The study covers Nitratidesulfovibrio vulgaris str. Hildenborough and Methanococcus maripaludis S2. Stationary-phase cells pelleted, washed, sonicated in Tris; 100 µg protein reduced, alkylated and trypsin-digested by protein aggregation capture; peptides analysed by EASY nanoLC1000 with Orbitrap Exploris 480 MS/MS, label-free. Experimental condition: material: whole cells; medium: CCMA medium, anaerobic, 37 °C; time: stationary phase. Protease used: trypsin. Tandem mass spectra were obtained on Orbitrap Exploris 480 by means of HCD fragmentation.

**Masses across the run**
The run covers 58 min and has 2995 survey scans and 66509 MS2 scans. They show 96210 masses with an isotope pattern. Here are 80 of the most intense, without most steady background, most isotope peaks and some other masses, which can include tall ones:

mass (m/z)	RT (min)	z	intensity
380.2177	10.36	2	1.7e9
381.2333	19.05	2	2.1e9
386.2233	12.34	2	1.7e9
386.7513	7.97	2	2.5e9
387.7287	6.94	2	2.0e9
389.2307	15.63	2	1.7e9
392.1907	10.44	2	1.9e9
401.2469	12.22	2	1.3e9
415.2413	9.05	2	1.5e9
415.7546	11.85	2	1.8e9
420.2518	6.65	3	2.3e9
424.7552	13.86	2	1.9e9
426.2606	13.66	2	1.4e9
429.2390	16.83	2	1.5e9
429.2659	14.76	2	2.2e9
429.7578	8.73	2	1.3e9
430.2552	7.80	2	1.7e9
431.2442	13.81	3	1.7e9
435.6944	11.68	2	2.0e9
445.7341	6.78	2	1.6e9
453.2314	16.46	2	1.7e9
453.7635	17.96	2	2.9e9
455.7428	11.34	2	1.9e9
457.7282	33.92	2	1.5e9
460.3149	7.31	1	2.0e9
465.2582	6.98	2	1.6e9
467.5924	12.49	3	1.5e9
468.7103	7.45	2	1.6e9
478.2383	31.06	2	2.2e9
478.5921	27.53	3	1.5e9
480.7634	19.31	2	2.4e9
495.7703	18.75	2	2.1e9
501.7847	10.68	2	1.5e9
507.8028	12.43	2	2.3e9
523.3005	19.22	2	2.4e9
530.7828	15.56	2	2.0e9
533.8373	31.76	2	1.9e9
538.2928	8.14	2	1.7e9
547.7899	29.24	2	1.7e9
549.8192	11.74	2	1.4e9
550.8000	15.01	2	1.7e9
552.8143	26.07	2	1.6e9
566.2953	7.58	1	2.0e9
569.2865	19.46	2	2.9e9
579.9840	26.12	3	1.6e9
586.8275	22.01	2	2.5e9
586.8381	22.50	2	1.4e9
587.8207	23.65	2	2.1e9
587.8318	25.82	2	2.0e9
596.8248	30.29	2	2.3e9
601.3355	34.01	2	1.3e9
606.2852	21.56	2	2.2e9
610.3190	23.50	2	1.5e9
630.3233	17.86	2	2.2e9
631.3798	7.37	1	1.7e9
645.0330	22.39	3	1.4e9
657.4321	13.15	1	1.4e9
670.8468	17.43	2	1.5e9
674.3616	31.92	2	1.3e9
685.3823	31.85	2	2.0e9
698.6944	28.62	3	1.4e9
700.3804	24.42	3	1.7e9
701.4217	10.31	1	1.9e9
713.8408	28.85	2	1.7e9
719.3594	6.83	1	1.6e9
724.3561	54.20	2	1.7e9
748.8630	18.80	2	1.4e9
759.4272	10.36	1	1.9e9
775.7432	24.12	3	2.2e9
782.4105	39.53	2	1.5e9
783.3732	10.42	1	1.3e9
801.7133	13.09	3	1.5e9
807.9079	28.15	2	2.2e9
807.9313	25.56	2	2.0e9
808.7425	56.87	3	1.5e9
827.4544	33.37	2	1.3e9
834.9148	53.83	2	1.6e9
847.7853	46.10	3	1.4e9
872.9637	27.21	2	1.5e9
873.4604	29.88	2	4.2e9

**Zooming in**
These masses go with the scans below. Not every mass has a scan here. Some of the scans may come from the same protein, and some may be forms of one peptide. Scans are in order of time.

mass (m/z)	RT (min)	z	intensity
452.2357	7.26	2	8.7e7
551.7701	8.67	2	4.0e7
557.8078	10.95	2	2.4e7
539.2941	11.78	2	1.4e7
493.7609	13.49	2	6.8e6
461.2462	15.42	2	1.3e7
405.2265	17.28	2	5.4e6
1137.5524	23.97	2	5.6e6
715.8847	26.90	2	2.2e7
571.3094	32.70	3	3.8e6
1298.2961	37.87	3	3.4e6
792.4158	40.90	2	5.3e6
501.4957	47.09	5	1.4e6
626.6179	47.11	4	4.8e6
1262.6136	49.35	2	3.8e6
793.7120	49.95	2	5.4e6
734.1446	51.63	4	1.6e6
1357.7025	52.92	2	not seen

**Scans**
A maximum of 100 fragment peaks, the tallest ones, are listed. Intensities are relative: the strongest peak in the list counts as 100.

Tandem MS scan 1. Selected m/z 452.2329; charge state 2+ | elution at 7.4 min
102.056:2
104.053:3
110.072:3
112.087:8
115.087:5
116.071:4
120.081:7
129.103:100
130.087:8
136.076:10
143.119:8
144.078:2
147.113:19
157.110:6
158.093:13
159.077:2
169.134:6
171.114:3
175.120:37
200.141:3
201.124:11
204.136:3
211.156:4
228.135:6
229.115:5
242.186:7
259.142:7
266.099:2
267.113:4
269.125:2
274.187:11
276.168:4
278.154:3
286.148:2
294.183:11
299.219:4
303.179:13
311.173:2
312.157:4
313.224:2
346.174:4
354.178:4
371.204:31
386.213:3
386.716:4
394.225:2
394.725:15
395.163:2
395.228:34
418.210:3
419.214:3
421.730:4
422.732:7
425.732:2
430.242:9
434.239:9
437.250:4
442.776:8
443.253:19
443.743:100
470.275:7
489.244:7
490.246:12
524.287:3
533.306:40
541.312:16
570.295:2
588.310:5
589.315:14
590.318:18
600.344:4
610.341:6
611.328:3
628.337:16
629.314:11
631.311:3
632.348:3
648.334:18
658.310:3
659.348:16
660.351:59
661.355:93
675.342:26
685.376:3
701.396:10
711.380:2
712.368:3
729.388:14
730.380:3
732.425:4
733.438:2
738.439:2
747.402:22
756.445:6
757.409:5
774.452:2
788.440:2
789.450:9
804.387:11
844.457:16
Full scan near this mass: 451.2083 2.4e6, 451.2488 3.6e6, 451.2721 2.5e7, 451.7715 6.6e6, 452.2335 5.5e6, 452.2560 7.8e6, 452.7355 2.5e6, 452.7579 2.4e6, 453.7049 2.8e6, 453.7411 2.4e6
Ranked matches:
1. DISNAEVR [0.60]
2. other [0.40]
Marked peaks:
175.12: y1
274.19: y2
588.31: y5
675.34: y6
229.12: b2
157.11: y1-H2O
158.09: y1-NH3
570.30: y5-H2O
286.15: y5-NH3^2
658.31: y6-NH3
201.12: a2
102.06: imm(E)
112.09: imm(R-NH3)
Probable co-eluting peptide: RVDVASTR (2+, m/z 452.26): y2 276.17, b3 371.20, y4 434.24, b4 470.28, y5 533.31, b5 541.31, y6 648.33, b7 729.39, y7 747.40

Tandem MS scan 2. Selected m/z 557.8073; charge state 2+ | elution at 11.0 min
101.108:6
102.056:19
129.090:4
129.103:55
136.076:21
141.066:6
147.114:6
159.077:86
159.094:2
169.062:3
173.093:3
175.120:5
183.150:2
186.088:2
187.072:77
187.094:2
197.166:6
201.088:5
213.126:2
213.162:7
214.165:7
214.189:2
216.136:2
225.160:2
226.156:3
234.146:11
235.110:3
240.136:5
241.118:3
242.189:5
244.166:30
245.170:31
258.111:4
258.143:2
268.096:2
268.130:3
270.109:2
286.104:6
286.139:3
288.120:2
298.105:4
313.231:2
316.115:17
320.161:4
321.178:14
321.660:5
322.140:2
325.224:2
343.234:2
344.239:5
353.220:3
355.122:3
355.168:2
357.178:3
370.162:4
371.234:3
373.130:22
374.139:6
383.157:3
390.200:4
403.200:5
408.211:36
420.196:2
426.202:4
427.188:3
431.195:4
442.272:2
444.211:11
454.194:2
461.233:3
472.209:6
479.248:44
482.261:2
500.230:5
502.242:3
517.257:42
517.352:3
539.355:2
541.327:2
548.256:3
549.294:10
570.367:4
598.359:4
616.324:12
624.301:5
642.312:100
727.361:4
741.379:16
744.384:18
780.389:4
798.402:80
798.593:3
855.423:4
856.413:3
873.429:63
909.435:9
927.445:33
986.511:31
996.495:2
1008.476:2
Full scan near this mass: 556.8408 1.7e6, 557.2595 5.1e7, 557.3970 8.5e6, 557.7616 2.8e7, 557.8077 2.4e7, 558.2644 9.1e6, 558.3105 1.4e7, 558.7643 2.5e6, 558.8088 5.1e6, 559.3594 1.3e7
Ranked matches:
1. KIEQVPMNR [0.99]
Marked peaks:
175.12: y1
517.26: y4
616.32: y5
744.38: y6
873.43: y7
986.51: y8
242.19: b2
371.23: b3
598.36: b5
500.23: y4-NH3
727.36: y6-NH3
855.42: y7-H2O
225.16: b2-NH3
353.22: b3-H2O
482.26: b4-NH3
101.11: a1
214.19: a2
343.23: a3
570.37: a5
549.29: p-NH3^2
102.06: imm(E)
Probable co-eluting peptide: DAEGVYASSSK (2+, m/z 557.26): y1 147.11, b2 187.07, y2 234.15, b3 316.12, y3 321.18, y4 408.21, b5 472.21, y5 479.25, y6 642.31, y7 741.38, y8 798.40, y9 927.45

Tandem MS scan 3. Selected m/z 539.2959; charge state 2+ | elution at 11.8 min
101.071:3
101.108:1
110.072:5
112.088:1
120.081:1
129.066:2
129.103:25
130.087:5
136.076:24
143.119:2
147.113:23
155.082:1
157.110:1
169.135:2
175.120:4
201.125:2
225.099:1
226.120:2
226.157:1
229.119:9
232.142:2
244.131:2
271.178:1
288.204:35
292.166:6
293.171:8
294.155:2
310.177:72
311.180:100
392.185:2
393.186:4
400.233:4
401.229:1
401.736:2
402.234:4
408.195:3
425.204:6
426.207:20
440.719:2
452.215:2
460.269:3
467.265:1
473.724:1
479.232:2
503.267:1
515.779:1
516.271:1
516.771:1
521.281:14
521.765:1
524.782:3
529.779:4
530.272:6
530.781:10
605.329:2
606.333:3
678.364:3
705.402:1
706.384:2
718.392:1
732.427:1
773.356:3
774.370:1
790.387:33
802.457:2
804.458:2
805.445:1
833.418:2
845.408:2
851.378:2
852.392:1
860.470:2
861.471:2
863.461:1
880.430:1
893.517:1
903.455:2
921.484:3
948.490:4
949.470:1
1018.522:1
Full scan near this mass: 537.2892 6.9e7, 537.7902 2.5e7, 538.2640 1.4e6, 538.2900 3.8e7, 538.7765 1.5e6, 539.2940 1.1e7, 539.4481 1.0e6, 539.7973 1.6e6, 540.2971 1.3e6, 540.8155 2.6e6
Ranked matches:
1. RKDAFGDLR [0.98]
Marked peaks:
175.12: y1
288.20: y2
678.36: y6
921.48: y8
400.23: b3
790.39: b7
157.11: y1-H2O
271.18: y2-NH3
773.36: b7-NH3
530.78: p-NH3^2
101.11: imm(K)
112.09: imm(R-NH3)
120.08: imm(F)

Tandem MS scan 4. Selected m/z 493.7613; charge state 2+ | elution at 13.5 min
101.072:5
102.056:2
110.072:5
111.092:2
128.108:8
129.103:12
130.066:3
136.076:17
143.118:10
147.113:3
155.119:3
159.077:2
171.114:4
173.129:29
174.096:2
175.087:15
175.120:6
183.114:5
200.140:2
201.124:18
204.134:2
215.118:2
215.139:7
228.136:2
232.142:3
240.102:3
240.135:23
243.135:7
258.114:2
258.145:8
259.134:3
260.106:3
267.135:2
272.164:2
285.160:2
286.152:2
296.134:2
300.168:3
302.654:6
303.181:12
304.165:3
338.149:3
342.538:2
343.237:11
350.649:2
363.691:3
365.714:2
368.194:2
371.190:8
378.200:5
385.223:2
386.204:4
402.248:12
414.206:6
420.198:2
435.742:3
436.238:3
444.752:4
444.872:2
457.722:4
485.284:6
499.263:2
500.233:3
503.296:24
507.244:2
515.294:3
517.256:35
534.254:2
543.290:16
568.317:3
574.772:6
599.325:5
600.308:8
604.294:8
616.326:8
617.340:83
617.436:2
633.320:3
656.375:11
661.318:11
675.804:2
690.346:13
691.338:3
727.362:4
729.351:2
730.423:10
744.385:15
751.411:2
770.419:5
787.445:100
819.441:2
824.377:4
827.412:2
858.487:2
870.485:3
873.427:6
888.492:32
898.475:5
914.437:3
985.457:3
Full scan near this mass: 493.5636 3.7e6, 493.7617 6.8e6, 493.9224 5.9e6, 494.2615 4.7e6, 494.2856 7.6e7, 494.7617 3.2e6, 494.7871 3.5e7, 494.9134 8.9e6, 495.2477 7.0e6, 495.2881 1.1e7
Against scan 2, this peptide measures about 128.09 Da lighter. The peaks in common include scan 2's y1, y4, y5, y6 and y7. Shifted by that mass: that scan's b3 to 243.14 (b2 here).
Ranked matches:
1. IEQVPMNR [0.90]
Marked peaks:
175.12: y1
517.26: y4
259.13: y4^2
616.33: y5
744.39: y6
873.43: y7
243.14: b2
371.19: b3
500.23: y4-NH3
727.36: y6-NH3
215.14: a2
101.07: imm(Q)
102.06: imm(E)
Probable co-eluting peptide: VTGINTVAGR (2+, m/z 494.28): b2 201.12, y2 232.14, b3 258.15, y3 303.18, y4 402.25, y5 503.30, y6 617.34, y7 730.42, y8 787.45, y9 888.49

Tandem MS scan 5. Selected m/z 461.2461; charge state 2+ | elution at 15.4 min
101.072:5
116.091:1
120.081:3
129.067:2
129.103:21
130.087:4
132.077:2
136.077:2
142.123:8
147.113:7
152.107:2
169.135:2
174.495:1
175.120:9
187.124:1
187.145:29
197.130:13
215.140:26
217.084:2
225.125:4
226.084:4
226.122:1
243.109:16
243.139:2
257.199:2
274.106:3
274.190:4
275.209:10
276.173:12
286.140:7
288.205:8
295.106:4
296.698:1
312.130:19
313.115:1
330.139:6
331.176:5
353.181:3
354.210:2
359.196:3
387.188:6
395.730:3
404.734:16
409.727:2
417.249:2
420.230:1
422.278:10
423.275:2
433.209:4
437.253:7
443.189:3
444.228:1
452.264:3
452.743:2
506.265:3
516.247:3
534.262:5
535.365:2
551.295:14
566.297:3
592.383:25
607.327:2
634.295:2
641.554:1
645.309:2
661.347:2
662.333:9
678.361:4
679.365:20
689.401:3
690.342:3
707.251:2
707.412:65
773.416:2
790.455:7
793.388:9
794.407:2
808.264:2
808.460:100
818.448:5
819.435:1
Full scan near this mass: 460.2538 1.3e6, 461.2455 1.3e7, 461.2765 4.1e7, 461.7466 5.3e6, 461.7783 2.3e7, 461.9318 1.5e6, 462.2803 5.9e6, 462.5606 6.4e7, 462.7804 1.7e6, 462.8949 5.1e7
Relative to scan 3, this peptide measures about 156.10 Da lighter. Shared peaks include that scan's y1, y2 and y6.
Ranked matches:
1. KDAFGDLR [0.80]
2. ELQNYVR [0.15]
Marked peaks under the best match:
175.12: y1
288.21: y2
607.33: y5
678.36: y6
793.39: y7
226.12: b2-H2O
444.23: b4-H2O
120.08: imm(F)
Probable co-eluting peptide: ITDGLFKK (2+, m/z 461.28): y1 147.11, b2 215.14, y2 275.21, b4 387.19, y3 422.28, y4 535.37, y5 592.38, y6 707.41, y7 808.46

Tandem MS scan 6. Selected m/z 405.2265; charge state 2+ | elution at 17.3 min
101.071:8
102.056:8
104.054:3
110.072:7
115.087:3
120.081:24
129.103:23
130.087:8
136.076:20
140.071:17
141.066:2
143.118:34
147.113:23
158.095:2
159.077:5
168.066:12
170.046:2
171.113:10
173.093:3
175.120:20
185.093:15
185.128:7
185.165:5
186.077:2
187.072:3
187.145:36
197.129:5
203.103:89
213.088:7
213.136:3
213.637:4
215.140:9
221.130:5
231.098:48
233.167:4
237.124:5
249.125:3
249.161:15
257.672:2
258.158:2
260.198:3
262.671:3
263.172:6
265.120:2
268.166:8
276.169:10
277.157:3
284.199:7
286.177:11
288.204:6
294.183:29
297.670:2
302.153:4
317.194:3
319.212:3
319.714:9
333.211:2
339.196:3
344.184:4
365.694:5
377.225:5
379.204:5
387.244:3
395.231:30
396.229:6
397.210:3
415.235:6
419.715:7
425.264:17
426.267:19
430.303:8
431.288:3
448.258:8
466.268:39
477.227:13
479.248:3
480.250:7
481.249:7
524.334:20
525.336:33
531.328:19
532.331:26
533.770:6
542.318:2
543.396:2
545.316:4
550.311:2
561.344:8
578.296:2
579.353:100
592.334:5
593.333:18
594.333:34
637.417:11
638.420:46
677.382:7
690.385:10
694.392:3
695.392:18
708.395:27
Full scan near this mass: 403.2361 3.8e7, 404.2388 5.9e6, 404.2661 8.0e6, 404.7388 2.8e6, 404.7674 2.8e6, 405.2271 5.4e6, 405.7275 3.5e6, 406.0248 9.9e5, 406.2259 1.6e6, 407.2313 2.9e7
Ranked matches:
1. TELATFK [0.99]
Marked peaks:
147.11: y1
294.18: y2
395.23: y3
466.27: y4
579.35: y5
708.40: y6
231.10: b2
344.18: b3
129.10: y1-H2O
130.09: y1-NH3
276.17: y2-H2O
277.16: y2-NH3
448.26: y4-H2O
561.34: y5-H2O
690.39: y6-H2O
213.09: b2-H2O
397.21: b4-H2O
203.10: a2
268.17: internal-LAT-H2O
286.18: internal-LAT
102.06: imm(E)
120.08: imm(F)

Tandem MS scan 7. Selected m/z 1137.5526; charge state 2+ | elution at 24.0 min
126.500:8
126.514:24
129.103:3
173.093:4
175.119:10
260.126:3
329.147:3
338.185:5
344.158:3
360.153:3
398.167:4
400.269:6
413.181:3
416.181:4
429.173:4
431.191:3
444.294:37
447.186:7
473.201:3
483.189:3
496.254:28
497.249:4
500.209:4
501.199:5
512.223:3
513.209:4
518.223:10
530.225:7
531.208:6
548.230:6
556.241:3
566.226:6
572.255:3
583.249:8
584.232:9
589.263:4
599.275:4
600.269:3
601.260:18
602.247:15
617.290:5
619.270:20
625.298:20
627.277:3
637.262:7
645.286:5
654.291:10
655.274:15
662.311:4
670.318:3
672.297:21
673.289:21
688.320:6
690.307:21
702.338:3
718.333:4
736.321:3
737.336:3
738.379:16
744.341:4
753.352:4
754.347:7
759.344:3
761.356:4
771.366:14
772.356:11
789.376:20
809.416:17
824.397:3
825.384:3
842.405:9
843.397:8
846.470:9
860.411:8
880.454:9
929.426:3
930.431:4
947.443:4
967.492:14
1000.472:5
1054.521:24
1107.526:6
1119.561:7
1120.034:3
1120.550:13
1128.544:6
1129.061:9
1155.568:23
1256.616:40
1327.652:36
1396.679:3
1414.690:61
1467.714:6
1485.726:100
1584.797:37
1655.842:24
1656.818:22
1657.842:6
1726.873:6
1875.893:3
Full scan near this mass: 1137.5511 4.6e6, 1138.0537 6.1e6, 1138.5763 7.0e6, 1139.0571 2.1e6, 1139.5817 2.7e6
Ranked matches:
1. TASSSNAAVASATTSSAALEGTYR [0.99]
Marked peaks:
175.12: y1
338.19: y2
496.25: y4
625.30: y5
738.38: y6
809.42: y7
880.45: y8
967.49: y9
1054.52: y10
1155.57: y11
1256.62: y12
1327.65: y13
1414.69: y14
1485.73: y15
1584.80: y16
1655.84: y17
1726.87: y18
173.09: b2
260.13: b3
548.23: b6
619.27: b7
690.31: b8
789.38: b9
860.41: b10
947.44: b11
1396.68: y14-H2O
1467.71: y15-H2O
329.15: b4-H2O
416.18: b5-H2O
530.23: b6-H2O
531.21: b6-NH3
601.26: b7-H2O
602.25: b7-NH3
672.30: b8-H2O
673.29: b8-NH3
771.37: b9-H2O
772.36: b9-NH3
842.41: b10-H2O
843.40: b10-NH3
929.43: b11-H2O
930.43: b11-NH3
1000.47: b12-H2O
662.31: a8
1128.54: p-H2O^2
344.16: internal-SNAA
360.15: internal-SSNA

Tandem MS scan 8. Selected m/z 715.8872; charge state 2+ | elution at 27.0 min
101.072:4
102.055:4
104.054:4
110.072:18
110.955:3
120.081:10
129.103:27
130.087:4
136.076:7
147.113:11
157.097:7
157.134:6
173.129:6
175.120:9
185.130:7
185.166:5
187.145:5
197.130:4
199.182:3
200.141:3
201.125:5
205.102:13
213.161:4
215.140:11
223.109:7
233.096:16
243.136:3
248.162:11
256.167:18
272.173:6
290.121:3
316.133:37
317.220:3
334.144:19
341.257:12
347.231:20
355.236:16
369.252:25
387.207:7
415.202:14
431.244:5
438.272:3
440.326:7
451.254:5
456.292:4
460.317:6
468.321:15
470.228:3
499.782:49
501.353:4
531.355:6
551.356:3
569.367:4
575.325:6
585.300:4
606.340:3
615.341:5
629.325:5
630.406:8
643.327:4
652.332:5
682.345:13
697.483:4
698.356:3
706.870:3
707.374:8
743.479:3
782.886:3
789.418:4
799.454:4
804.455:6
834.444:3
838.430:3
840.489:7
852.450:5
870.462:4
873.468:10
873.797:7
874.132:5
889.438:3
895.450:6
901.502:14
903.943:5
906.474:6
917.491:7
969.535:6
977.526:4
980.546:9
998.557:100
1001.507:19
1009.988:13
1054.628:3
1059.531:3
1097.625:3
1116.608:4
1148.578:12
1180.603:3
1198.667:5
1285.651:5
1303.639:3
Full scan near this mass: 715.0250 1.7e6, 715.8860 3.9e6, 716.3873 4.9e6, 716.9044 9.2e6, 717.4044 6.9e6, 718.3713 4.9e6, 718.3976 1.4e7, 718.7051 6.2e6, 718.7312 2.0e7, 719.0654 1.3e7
Ranked matches:
1. TMTVPPGTTLDGLK [0.99]
Marked peaks:
147.11: y1
317.22: y3
804.46: y8
901.50: y9
451.25: y9^2
998.56: y10
499.78: y10^2
1097.63: y11
1198.67: y12
233.10: b2
334.14: b3
129.10: y1-H2O
130.09: y1-NH3
980.55: y10-H2O
316.13: b3-H2O
415.20: b4-H2O
205.10: a2
707.37: p-NH3^2
104.05: imm(M)

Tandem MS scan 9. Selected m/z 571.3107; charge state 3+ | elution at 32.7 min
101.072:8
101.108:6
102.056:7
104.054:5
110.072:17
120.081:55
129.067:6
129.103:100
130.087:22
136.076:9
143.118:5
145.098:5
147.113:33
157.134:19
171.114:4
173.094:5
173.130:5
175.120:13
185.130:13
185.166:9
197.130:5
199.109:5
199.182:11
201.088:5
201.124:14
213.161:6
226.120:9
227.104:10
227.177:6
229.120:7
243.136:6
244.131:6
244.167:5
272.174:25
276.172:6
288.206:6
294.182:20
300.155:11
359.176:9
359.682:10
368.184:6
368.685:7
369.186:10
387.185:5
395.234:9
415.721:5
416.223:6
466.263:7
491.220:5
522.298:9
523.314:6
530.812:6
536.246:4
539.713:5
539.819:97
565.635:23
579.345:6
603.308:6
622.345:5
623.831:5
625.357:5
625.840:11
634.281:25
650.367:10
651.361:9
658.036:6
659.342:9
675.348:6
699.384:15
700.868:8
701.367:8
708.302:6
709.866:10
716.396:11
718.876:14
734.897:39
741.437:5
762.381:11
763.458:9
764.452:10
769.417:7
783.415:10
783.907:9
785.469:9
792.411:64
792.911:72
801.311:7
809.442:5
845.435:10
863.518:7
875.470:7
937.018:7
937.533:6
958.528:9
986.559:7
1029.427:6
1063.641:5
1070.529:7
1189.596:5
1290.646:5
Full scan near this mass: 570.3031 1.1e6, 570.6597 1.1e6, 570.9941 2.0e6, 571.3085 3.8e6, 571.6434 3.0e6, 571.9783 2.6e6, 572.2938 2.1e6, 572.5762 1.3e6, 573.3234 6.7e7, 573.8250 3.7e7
Against scan 6, the neutral mass is about 902.47 Da heavier. Shared peaks include scan 6's y1, y2, y3, y4 and y5.
Ranked matches:
1. KDAFGDLRTELATFK [0.99]
Marked peaks:
147.11: y1
294.18: y2
395.23: y3
466.26: y4
579.35: y5
809.44: y7
539.82: y9^2
625.84: y11^2
699.38: y12^2
734.90: y13^2
792.41: y14^2
244.13: b2
634.28: b6
623.83: b11^2
659.34: b12^2
709.87: b13^2
783.42: b14^2
129.10: y1-H2O
130.09: y1-NH3
276.17: y2-H2O
530.81: y9-H2O^2
783.91: y14-NH3^2
226.12: b2-H2O
227.10: b2-NH3
700.87: b13-H2O^2
701.37: b13-NH3^2
101.11: a1
565.64: p-NH3^3
145.10: internal-AT-CO
157.13: internal-LA-CO
173.09: internal-AT
185.13: internal-LA
201.12: internal-DL-CO
229.12: internal-DL
243.14: internal-EL
102.06: imm(E)
120.08: imm(F)
792.91: y14^2+i

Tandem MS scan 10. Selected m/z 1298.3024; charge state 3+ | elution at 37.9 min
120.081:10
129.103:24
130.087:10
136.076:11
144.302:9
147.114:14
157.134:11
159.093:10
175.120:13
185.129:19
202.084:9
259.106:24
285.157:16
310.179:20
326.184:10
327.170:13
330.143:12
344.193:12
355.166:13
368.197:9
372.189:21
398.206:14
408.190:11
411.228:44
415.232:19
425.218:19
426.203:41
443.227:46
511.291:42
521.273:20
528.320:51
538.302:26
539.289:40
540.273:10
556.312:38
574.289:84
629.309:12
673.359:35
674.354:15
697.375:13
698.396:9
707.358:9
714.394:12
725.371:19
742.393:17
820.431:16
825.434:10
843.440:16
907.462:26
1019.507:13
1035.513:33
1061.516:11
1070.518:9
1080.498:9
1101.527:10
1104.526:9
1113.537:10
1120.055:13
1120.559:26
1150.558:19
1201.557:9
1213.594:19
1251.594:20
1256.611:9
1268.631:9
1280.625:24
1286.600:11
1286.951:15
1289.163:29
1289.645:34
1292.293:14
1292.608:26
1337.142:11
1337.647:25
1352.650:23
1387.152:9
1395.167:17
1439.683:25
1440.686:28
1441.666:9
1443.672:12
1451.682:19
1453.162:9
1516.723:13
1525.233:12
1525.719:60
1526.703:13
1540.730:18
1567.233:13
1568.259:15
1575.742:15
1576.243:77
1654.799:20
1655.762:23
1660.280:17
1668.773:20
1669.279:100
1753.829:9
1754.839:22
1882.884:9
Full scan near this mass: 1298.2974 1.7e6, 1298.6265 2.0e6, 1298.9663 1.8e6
Ranked matches:
1. LASNGIWTFNDTFADKTQQVN(+0.98)TSTTDQSFVYTYK [0.45]
2. LASNGIWTFNDTFADKTQQVNTSTTDQSFVYTYK at M+1 [0.35]
3. LASNGIWTFNDTFADKTQQ(+0.98)VNTSTTDQSFVYTYK [0.10]
4. other [0.10]
Marked peaks under the best match:
147.11: y1
310.18: y2
411.23: y3
574.29: y4
673.36: y5
820.43: y6
907.46: y7
1035.51: y8
1150.56: y9
1251.59: y10
1352.65: y11
1439.68: y12
1540.73: y13
1655.76: y14
1754.84: y15
1120.56: y19^2
1213.59: y21^2
1337.65: y23^2
1395.17: y24^2
1525.72: y26^2
1576.24: y27^2
1669.28: y28^2
185.13: b2
443.23: b5
556.31: b6
742.39: b7
843.44: b8
1882.88: b17
1660.28: b30^2
129.10: y1-H2O
130.09: y1-NH3
1443.67: y25-NH3^2
1516.72: y26-H2O^2
1567.23: y27-H2O^2
368.20: b4-H2O
425.22: b5-H2O
426.20: b5-NH3
538.30: b6-H2O
539.29: b6-NH3
725.37: b7-NH3
825.43: b8-H2O
1201.56: b11-H2O
1061.52: b19-NH3^2
157.13: a2
415.23: a5
528.32: a6
1292.29: p-H2O^3
1292.61: p-NH3^3
202.08: internal-SN
259.11: internal-SNG
285.16: internal-NGI
330.14: internal-ASNG
372.19: internal-SNGI
120.08: imm(F)
136.08: imm(Y)
159.09: imm(W)
1440.69: y12+i

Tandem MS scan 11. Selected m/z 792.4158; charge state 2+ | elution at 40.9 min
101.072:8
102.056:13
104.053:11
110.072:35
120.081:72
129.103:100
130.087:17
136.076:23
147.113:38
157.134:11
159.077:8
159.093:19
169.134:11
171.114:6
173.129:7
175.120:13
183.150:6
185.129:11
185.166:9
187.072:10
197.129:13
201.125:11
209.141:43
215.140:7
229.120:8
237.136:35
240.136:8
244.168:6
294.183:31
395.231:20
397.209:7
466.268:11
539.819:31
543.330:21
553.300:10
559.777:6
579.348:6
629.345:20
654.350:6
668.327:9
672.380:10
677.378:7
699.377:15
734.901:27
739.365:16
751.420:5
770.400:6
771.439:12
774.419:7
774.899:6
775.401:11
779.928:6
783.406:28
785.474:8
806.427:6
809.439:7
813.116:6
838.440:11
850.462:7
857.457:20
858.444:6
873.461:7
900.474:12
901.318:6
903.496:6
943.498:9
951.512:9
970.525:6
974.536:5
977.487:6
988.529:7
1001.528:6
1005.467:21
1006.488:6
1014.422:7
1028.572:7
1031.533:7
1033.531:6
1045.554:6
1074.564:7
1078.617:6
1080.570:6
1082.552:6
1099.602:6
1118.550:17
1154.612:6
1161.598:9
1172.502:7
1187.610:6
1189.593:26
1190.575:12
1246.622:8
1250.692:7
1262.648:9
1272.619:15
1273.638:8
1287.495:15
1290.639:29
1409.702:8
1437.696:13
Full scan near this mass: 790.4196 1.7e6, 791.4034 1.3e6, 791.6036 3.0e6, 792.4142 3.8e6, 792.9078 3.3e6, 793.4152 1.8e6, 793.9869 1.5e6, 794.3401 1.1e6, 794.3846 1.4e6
Against scan 9, this peptide measures about 128.09 Da lighter. The peaks in common include that scan's y2, y3, y4, y5, y7, y9^2, y12^2 and y13^2. Moved by the same mass, divided by the ion's charge: scan 9's b11^2 to 559.78 (b10^2 here).
Ranked matches:
1. DAFGDLRTELATFK [0.99]
Marked peaks:
147.11: y1
294.18: y2
395.23: y3
466.27: y4
579.35: y5
809.44: y7
1078.62: y9
539.82: y9^2
1250.69: y11
699.38: y12^2
734.90: y13^2
187.07: b2
1005.47: b9
1118.55: b10
559.78: b10^2
1189.59: b11
1290.64: b12
1437.70: b13
129.10: y1-H2O
130.09: y1-NH3
1272.62: b12-H2O
159.08: a2
1161.60: a11
1262.65: a12
1409.70: a13
783.41: p-H2O^2
102.06: imm(E)
120.08: imm(F)

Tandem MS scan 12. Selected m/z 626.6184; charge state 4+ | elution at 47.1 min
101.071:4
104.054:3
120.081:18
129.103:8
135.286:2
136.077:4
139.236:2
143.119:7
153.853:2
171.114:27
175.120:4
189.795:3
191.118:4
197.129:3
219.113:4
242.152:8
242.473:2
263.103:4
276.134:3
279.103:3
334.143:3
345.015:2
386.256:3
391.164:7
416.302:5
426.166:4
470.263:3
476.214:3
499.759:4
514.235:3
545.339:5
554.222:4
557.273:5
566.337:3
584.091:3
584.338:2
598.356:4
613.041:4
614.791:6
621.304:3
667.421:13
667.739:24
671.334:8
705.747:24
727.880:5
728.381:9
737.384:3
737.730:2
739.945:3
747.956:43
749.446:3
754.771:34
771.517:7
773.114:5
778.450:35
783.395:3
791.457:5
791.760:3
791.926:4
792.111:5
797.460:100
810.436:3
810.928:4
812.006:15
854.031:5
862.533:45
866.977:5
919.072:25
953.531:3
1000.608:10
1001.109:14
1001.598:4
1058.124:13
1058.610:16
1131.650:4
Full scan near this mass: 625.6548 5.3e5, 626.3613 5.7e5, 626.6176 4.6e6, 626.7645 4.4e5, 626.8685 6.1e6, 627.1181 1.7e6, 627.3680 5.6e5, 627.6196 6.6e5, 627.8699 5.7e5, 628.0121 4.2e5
Ranked matches:
1. LGAFDYLTKPLRLEDLLEKLR [0.99]
Marked peaks:
175.12: y1
416.30: y3
545.34: y4
771.52: y6
386.26: y6^2
747.96: y12^2
812.01: y13^2
862.53: y14^2
919.07: y15^2
613.04: y15^3
1000.61: y16^2
1058.12: y17^2
705.75: y17^3
1131.65: y18^2
754.77: y18^3
778.45: y19^3
584.09: y19^4
797.46: y20^3
171.11: b2
242.15: b3
866.98: b15^2
854.03: y14-NH3^2
143.12: a2
191.12: internal-AF-CO
219.11: internal-AF
263.10: internal-FD
276.13: internal-GAF
334.14: internal-AFD
391.16: internal-GAFD
426.17: internal-FDY
120.08: imm(F)
136.08: imm(Y)
584.34: y19^4+i
1001.11: y16^2+i

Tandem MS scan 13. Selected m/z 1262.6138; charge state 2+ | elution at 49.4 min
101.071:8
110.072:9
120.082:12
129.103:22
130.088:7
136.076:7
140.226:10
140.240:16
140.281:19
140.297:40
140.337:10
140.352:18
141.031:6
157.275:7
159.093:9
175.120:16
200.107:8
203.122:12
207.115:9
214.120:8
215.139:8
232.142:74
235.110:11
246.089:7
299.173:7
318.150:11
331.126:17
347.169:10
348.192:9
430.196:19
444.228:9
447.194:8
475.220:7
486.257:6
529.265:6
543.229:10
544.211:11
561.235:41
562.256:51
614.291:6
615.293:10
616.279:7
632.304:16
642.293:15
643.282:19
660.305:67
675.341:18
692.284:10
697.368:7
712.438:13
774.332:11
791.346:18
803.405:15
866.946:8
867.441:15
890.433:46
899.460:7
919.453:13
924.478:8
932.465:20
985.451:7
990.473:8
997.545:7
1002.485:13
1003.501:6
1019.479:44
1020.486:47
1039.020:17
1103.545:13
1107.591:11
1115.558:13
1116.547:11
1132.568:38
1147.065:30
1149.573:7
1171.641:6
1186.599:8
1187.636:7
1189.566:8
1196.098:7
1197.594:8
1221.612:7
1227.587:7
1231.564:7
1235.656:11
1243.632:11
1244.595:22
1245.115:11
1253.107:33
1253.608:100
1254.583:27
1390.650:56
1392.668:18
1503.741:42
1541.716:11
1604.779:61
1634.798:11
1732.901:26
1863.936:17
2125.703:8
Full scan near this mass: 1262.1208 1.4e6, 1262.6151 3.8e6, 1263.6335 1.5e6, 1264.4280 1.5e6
Ranked matches:
1. MVSENVMKTIEEIESQISQDGR at M+1 [0.90]
Marked peaks:
175.12: y1
232.14: y2
347.17: y3
475.22: y4
562.26: y5
675.34: y6
803.41: y7
890.43: y8
1019.48: y9
1132.57: y10
1390.65: y12
1503.74: y13
1604.78: y14
1732.90: y15
866.95: y15^2
1863.94: y16
932.47: y16^2
1039.02: y18^2
1103.55: y19^2
1147.07: y20^2
318.15: b3
447.19: b4
561.24: b5
660.31: b6
791.35: b7
919.45: b8
1020.49: b9
543.23: b5-H2O
544.21: b5-NH3
642.29: b6-H2O
643.28: b6-NH3
1002.49: b9-H2O
1115.56: b10-H2O
1116.55: b10-NH3
1244.60: b11-H2O
203.12: a2
1253.11: p-H2O^2
1253.61: p-NH3^2
214.12: internal-NV
215.14: internal-TI
331.13: internal-SEN
430.20: internal-VSEN
101.07: imm(Q)
867.44: y15^2+i

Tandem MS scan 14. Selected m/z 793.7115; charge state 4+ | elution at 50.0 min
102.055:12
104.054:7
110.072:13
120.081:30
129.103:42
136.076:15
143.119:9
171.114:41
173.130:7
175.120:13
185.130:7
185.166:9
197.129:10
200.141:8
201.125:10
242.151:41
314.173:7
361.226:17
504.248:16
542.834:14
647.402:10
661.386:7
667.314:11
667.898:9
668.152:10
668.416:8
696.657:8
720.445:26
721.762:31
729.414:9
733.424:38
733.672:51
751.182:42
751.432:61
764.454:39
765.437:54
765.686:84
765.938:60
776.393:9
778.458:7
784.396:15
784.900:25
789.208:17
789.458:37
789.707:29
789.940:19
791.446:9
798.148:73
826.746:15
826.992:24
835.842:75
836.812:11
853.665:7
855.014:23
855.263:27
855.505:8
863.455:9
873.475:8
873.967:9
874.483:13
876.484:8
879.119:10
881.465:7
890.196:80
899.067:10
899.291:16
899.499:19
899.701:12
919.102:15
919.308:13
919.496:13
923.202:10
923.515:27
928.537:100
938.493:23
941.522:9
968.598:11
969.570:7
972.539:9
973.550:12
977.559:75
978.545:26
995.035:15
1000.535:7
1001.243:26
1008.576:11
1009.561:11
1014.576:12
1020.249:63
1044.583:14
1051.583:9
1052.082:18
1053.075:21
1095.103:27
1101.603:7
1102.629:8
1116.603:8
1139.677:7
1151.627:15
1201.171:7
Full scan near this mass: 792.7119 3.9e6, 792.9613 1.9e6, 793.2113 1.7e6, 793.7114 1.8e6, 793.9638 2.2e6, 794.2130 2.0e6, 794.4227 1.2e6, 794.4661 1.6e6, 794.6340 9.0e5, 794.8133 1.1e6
Compared with scan 12, the neutral mass is about 668.37 Da heavier. Recurring here: scan 12's b2, b3 and y1. Shifted by that mass, divided by the ion's charge: scan 12's y6^2 to 720.45 (y13^2 here), y15^3 to 835.84 (y22^3 here), y17^3 to 928.54 (y24^3 here), y18^3 to 977.56 (y25^3 here), y19^3 to 1001.24 (y26^3 here).
Ranked matches:
1. LGAFDYLTKPLRLEDLLEKLREAGALAR [0.90]
Marked peaks:
175.12: y1
542.83: y10^2
720.45: y13^2
721.76: y19^3
764.45: y20^3
798.15: y21^3
835.84: y22^3
890.20: y23^3
928.54: y24^3
977.56: y25^3
733.42: y25^4
1001.24: y26^3
751.18: y26^4
1020.25: y27^3
765.44: y27^4
171.11: b2
242.15: b3
504.25: b5
667.31: b6
923.52: b16^2
1044.58: b18^2
143.12: a2
789.21: p-H2O^4
789.46: p-NH3^4
185.13: internal-AL
102.06: imm(E)
120.08: imm(F)
136.08: imm(Y)
733.67: y25^4+i
751.43: y26^4+i
765.69: y27^4+i
765.94: y27^4+2i
789.71: p-NH3^4+i

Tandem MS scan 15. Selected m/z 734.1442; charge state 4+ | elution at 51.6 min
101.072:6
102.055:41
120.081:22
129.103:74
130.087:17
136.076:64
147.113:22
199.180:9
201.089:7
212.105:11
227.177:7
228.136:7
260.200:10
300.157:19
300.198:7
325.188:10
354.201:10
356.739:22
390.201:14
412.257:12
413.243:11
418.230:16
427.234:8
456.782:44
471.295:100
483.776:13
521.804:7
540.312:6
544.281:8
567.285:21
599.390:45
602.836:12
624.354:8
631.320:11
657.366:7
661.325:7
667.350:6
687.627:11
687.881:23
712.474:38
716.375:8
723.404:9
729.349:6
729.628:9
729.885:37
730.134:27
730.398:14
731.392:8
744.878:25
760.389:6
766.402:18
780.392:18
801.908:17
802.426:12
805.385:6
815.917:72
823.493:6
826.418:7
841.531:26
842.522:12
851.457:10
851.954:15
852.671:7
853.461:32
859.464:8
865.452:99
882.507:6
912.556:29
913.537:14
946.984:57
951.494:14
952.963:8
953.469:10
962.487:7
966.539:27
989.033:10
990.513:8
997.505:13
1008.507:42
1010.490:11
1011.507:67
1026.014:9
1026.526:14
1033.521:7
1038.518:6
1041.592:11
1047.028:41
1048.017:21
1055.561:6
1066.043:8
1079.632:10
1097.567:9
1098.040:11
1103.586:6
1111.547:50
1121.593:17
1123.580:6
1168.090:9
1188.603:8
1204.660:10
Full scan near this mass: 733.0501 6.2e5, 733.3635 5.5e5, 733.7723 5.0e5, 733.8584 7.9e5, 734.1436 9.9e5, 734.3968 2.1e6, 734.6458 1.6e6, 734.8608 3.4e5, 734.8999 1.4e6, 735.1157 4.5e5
Ranked matches: no peptide assigned

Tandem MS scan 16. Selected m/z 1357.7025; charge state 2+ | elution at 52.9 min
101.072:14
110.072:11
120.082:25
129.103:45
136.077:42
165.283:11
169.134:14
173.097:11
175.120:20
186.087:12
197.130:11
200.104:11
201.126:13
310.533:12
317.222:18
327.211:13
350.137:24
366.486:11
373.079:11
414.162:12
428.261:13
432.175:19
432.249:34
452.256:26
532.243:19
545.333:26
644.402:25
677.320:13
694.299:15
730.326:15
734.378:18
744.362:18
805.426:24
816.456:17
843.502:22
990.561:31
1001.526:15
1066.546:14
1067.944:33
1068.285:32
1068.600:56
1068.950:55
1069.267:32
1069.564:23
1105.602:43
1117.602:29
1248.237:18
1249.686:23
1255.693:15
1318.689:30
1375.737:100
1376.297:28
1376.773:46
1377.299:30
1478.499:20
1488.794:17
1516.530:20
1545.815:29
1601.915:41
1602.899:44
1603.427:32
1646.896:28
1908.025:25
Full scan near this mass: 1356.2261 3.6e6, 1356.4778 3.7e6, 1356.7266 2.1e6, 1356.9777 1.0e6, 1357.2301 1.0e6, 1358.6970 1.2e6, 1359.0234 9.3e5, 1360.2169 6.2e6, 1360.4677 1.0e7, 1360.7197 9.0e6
Ranked matches:
1. ADYLSGSINFTGLGGGVDFAQVIDGLK [0.99]
Marked peaks:
317.22: y3
432.25: y4
545.33: y5
644.40: y6
843.50: y8
990.56: y9
1105.60: y10
1318.69: y13
1375.74: y14
1488.79: y15
1545.82: y16
1646.90: y17
1908.03: y19
350.14: b3
694.30: b7
129.10: y1-H2O
1117.60: y23-H2O^2
532.24: b5-H2O
101.07: imm(Q)
120.08: imm(F)
136.08: imm(Y)

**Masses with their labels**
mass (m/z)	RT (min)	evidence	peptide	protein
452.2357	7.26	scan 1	DISNAEVR (uncertain)	Cobaltochelatase CobN (A0A7J9PNS5), if the peptide is right
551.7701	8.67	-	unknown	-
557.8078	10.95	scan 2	KIEQVPMNR	Flagellar hook-associated protein 2 (Q72DR6)
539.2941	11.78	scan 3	RKDAFGDLR	Flagellar hook-associated protein 2 (Q72DR6)
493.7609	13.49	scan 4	IEQVPMNR	Flagellar hook-associated protein 2 (Q72DR6)
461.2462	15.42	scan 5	KDAFGDLR (uncertain)	Flagellar hook-associated protein 2 (Q72DR6), if the peptide is right
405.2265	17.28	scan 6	TELATFK	Flagellar hook-associated protein 2 (Q72DR6)
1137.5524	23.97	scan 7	TASSSNAAVASATTSSAALEGTYR	Flagellar hook-associated protein 2 (Q72DR6)
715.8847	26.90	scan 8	TMTVPPGTTLDGLK	Flagellar hook-associated protein 2 (Q72DR6)
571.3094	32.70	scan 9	KDAFGDLRTELATFK	Flagellar hook-associated protein 2 (Q72DR6)
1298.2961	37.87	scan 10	LASNGIWTFNDTFADKTQQVN(+0.98)TSTTDQSFVYTYK (uncertain)	Flagellar hook-associated protein 2 (Q72DR6)
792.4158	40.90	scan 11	DAFGDLRTELATFK	Flagellar hook-associated protein 2 (Q72DR6)
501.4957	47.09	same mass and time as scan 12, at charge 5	LGAFDYLTKPLRLEDLLEKLR	Response regulator (Q726Z3)
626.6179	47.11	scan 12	LGAFDYLTKPLRLEDLLEKLR	Response regulator (Q726Z3)
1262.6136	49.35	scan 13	MVSENVMKTIEEIESQISQDGR at M+1	Conserved hypothetical archaeal protein (Q6LWW8)
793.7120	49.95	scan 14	LGAFDYLTKPLRLEDLLEKLREAGALAR	Response regulator (Q726Z3)
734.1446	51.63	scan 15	unknown	-
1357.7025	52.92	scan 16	ADYLSGSINFTGLGGGVDFAQVIDGLK	Flagellar hook-associated protein 2 (Q72DR6)

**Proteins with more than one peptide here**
- Scans 2, 3, 4, 6, 7, 8, 9, 10, 11 and 16: 10 peptides of Flagellar hook-associated protein 2 (DVU_0863, Q72DR6, Nitratidesulfovibrio vulgaris). These scans cover residues 2-37, 48-63, 79-102, 108-141 and 146-159 of its 575 residues. Scan 5 may belong here too.
- Scans 12 and 14: 2 peptides of Response regulator (DVU_2963, Q726Z3, Nitratidesulfovibrio vulgaris). These scans cover residues 96-123 of its 128 residues.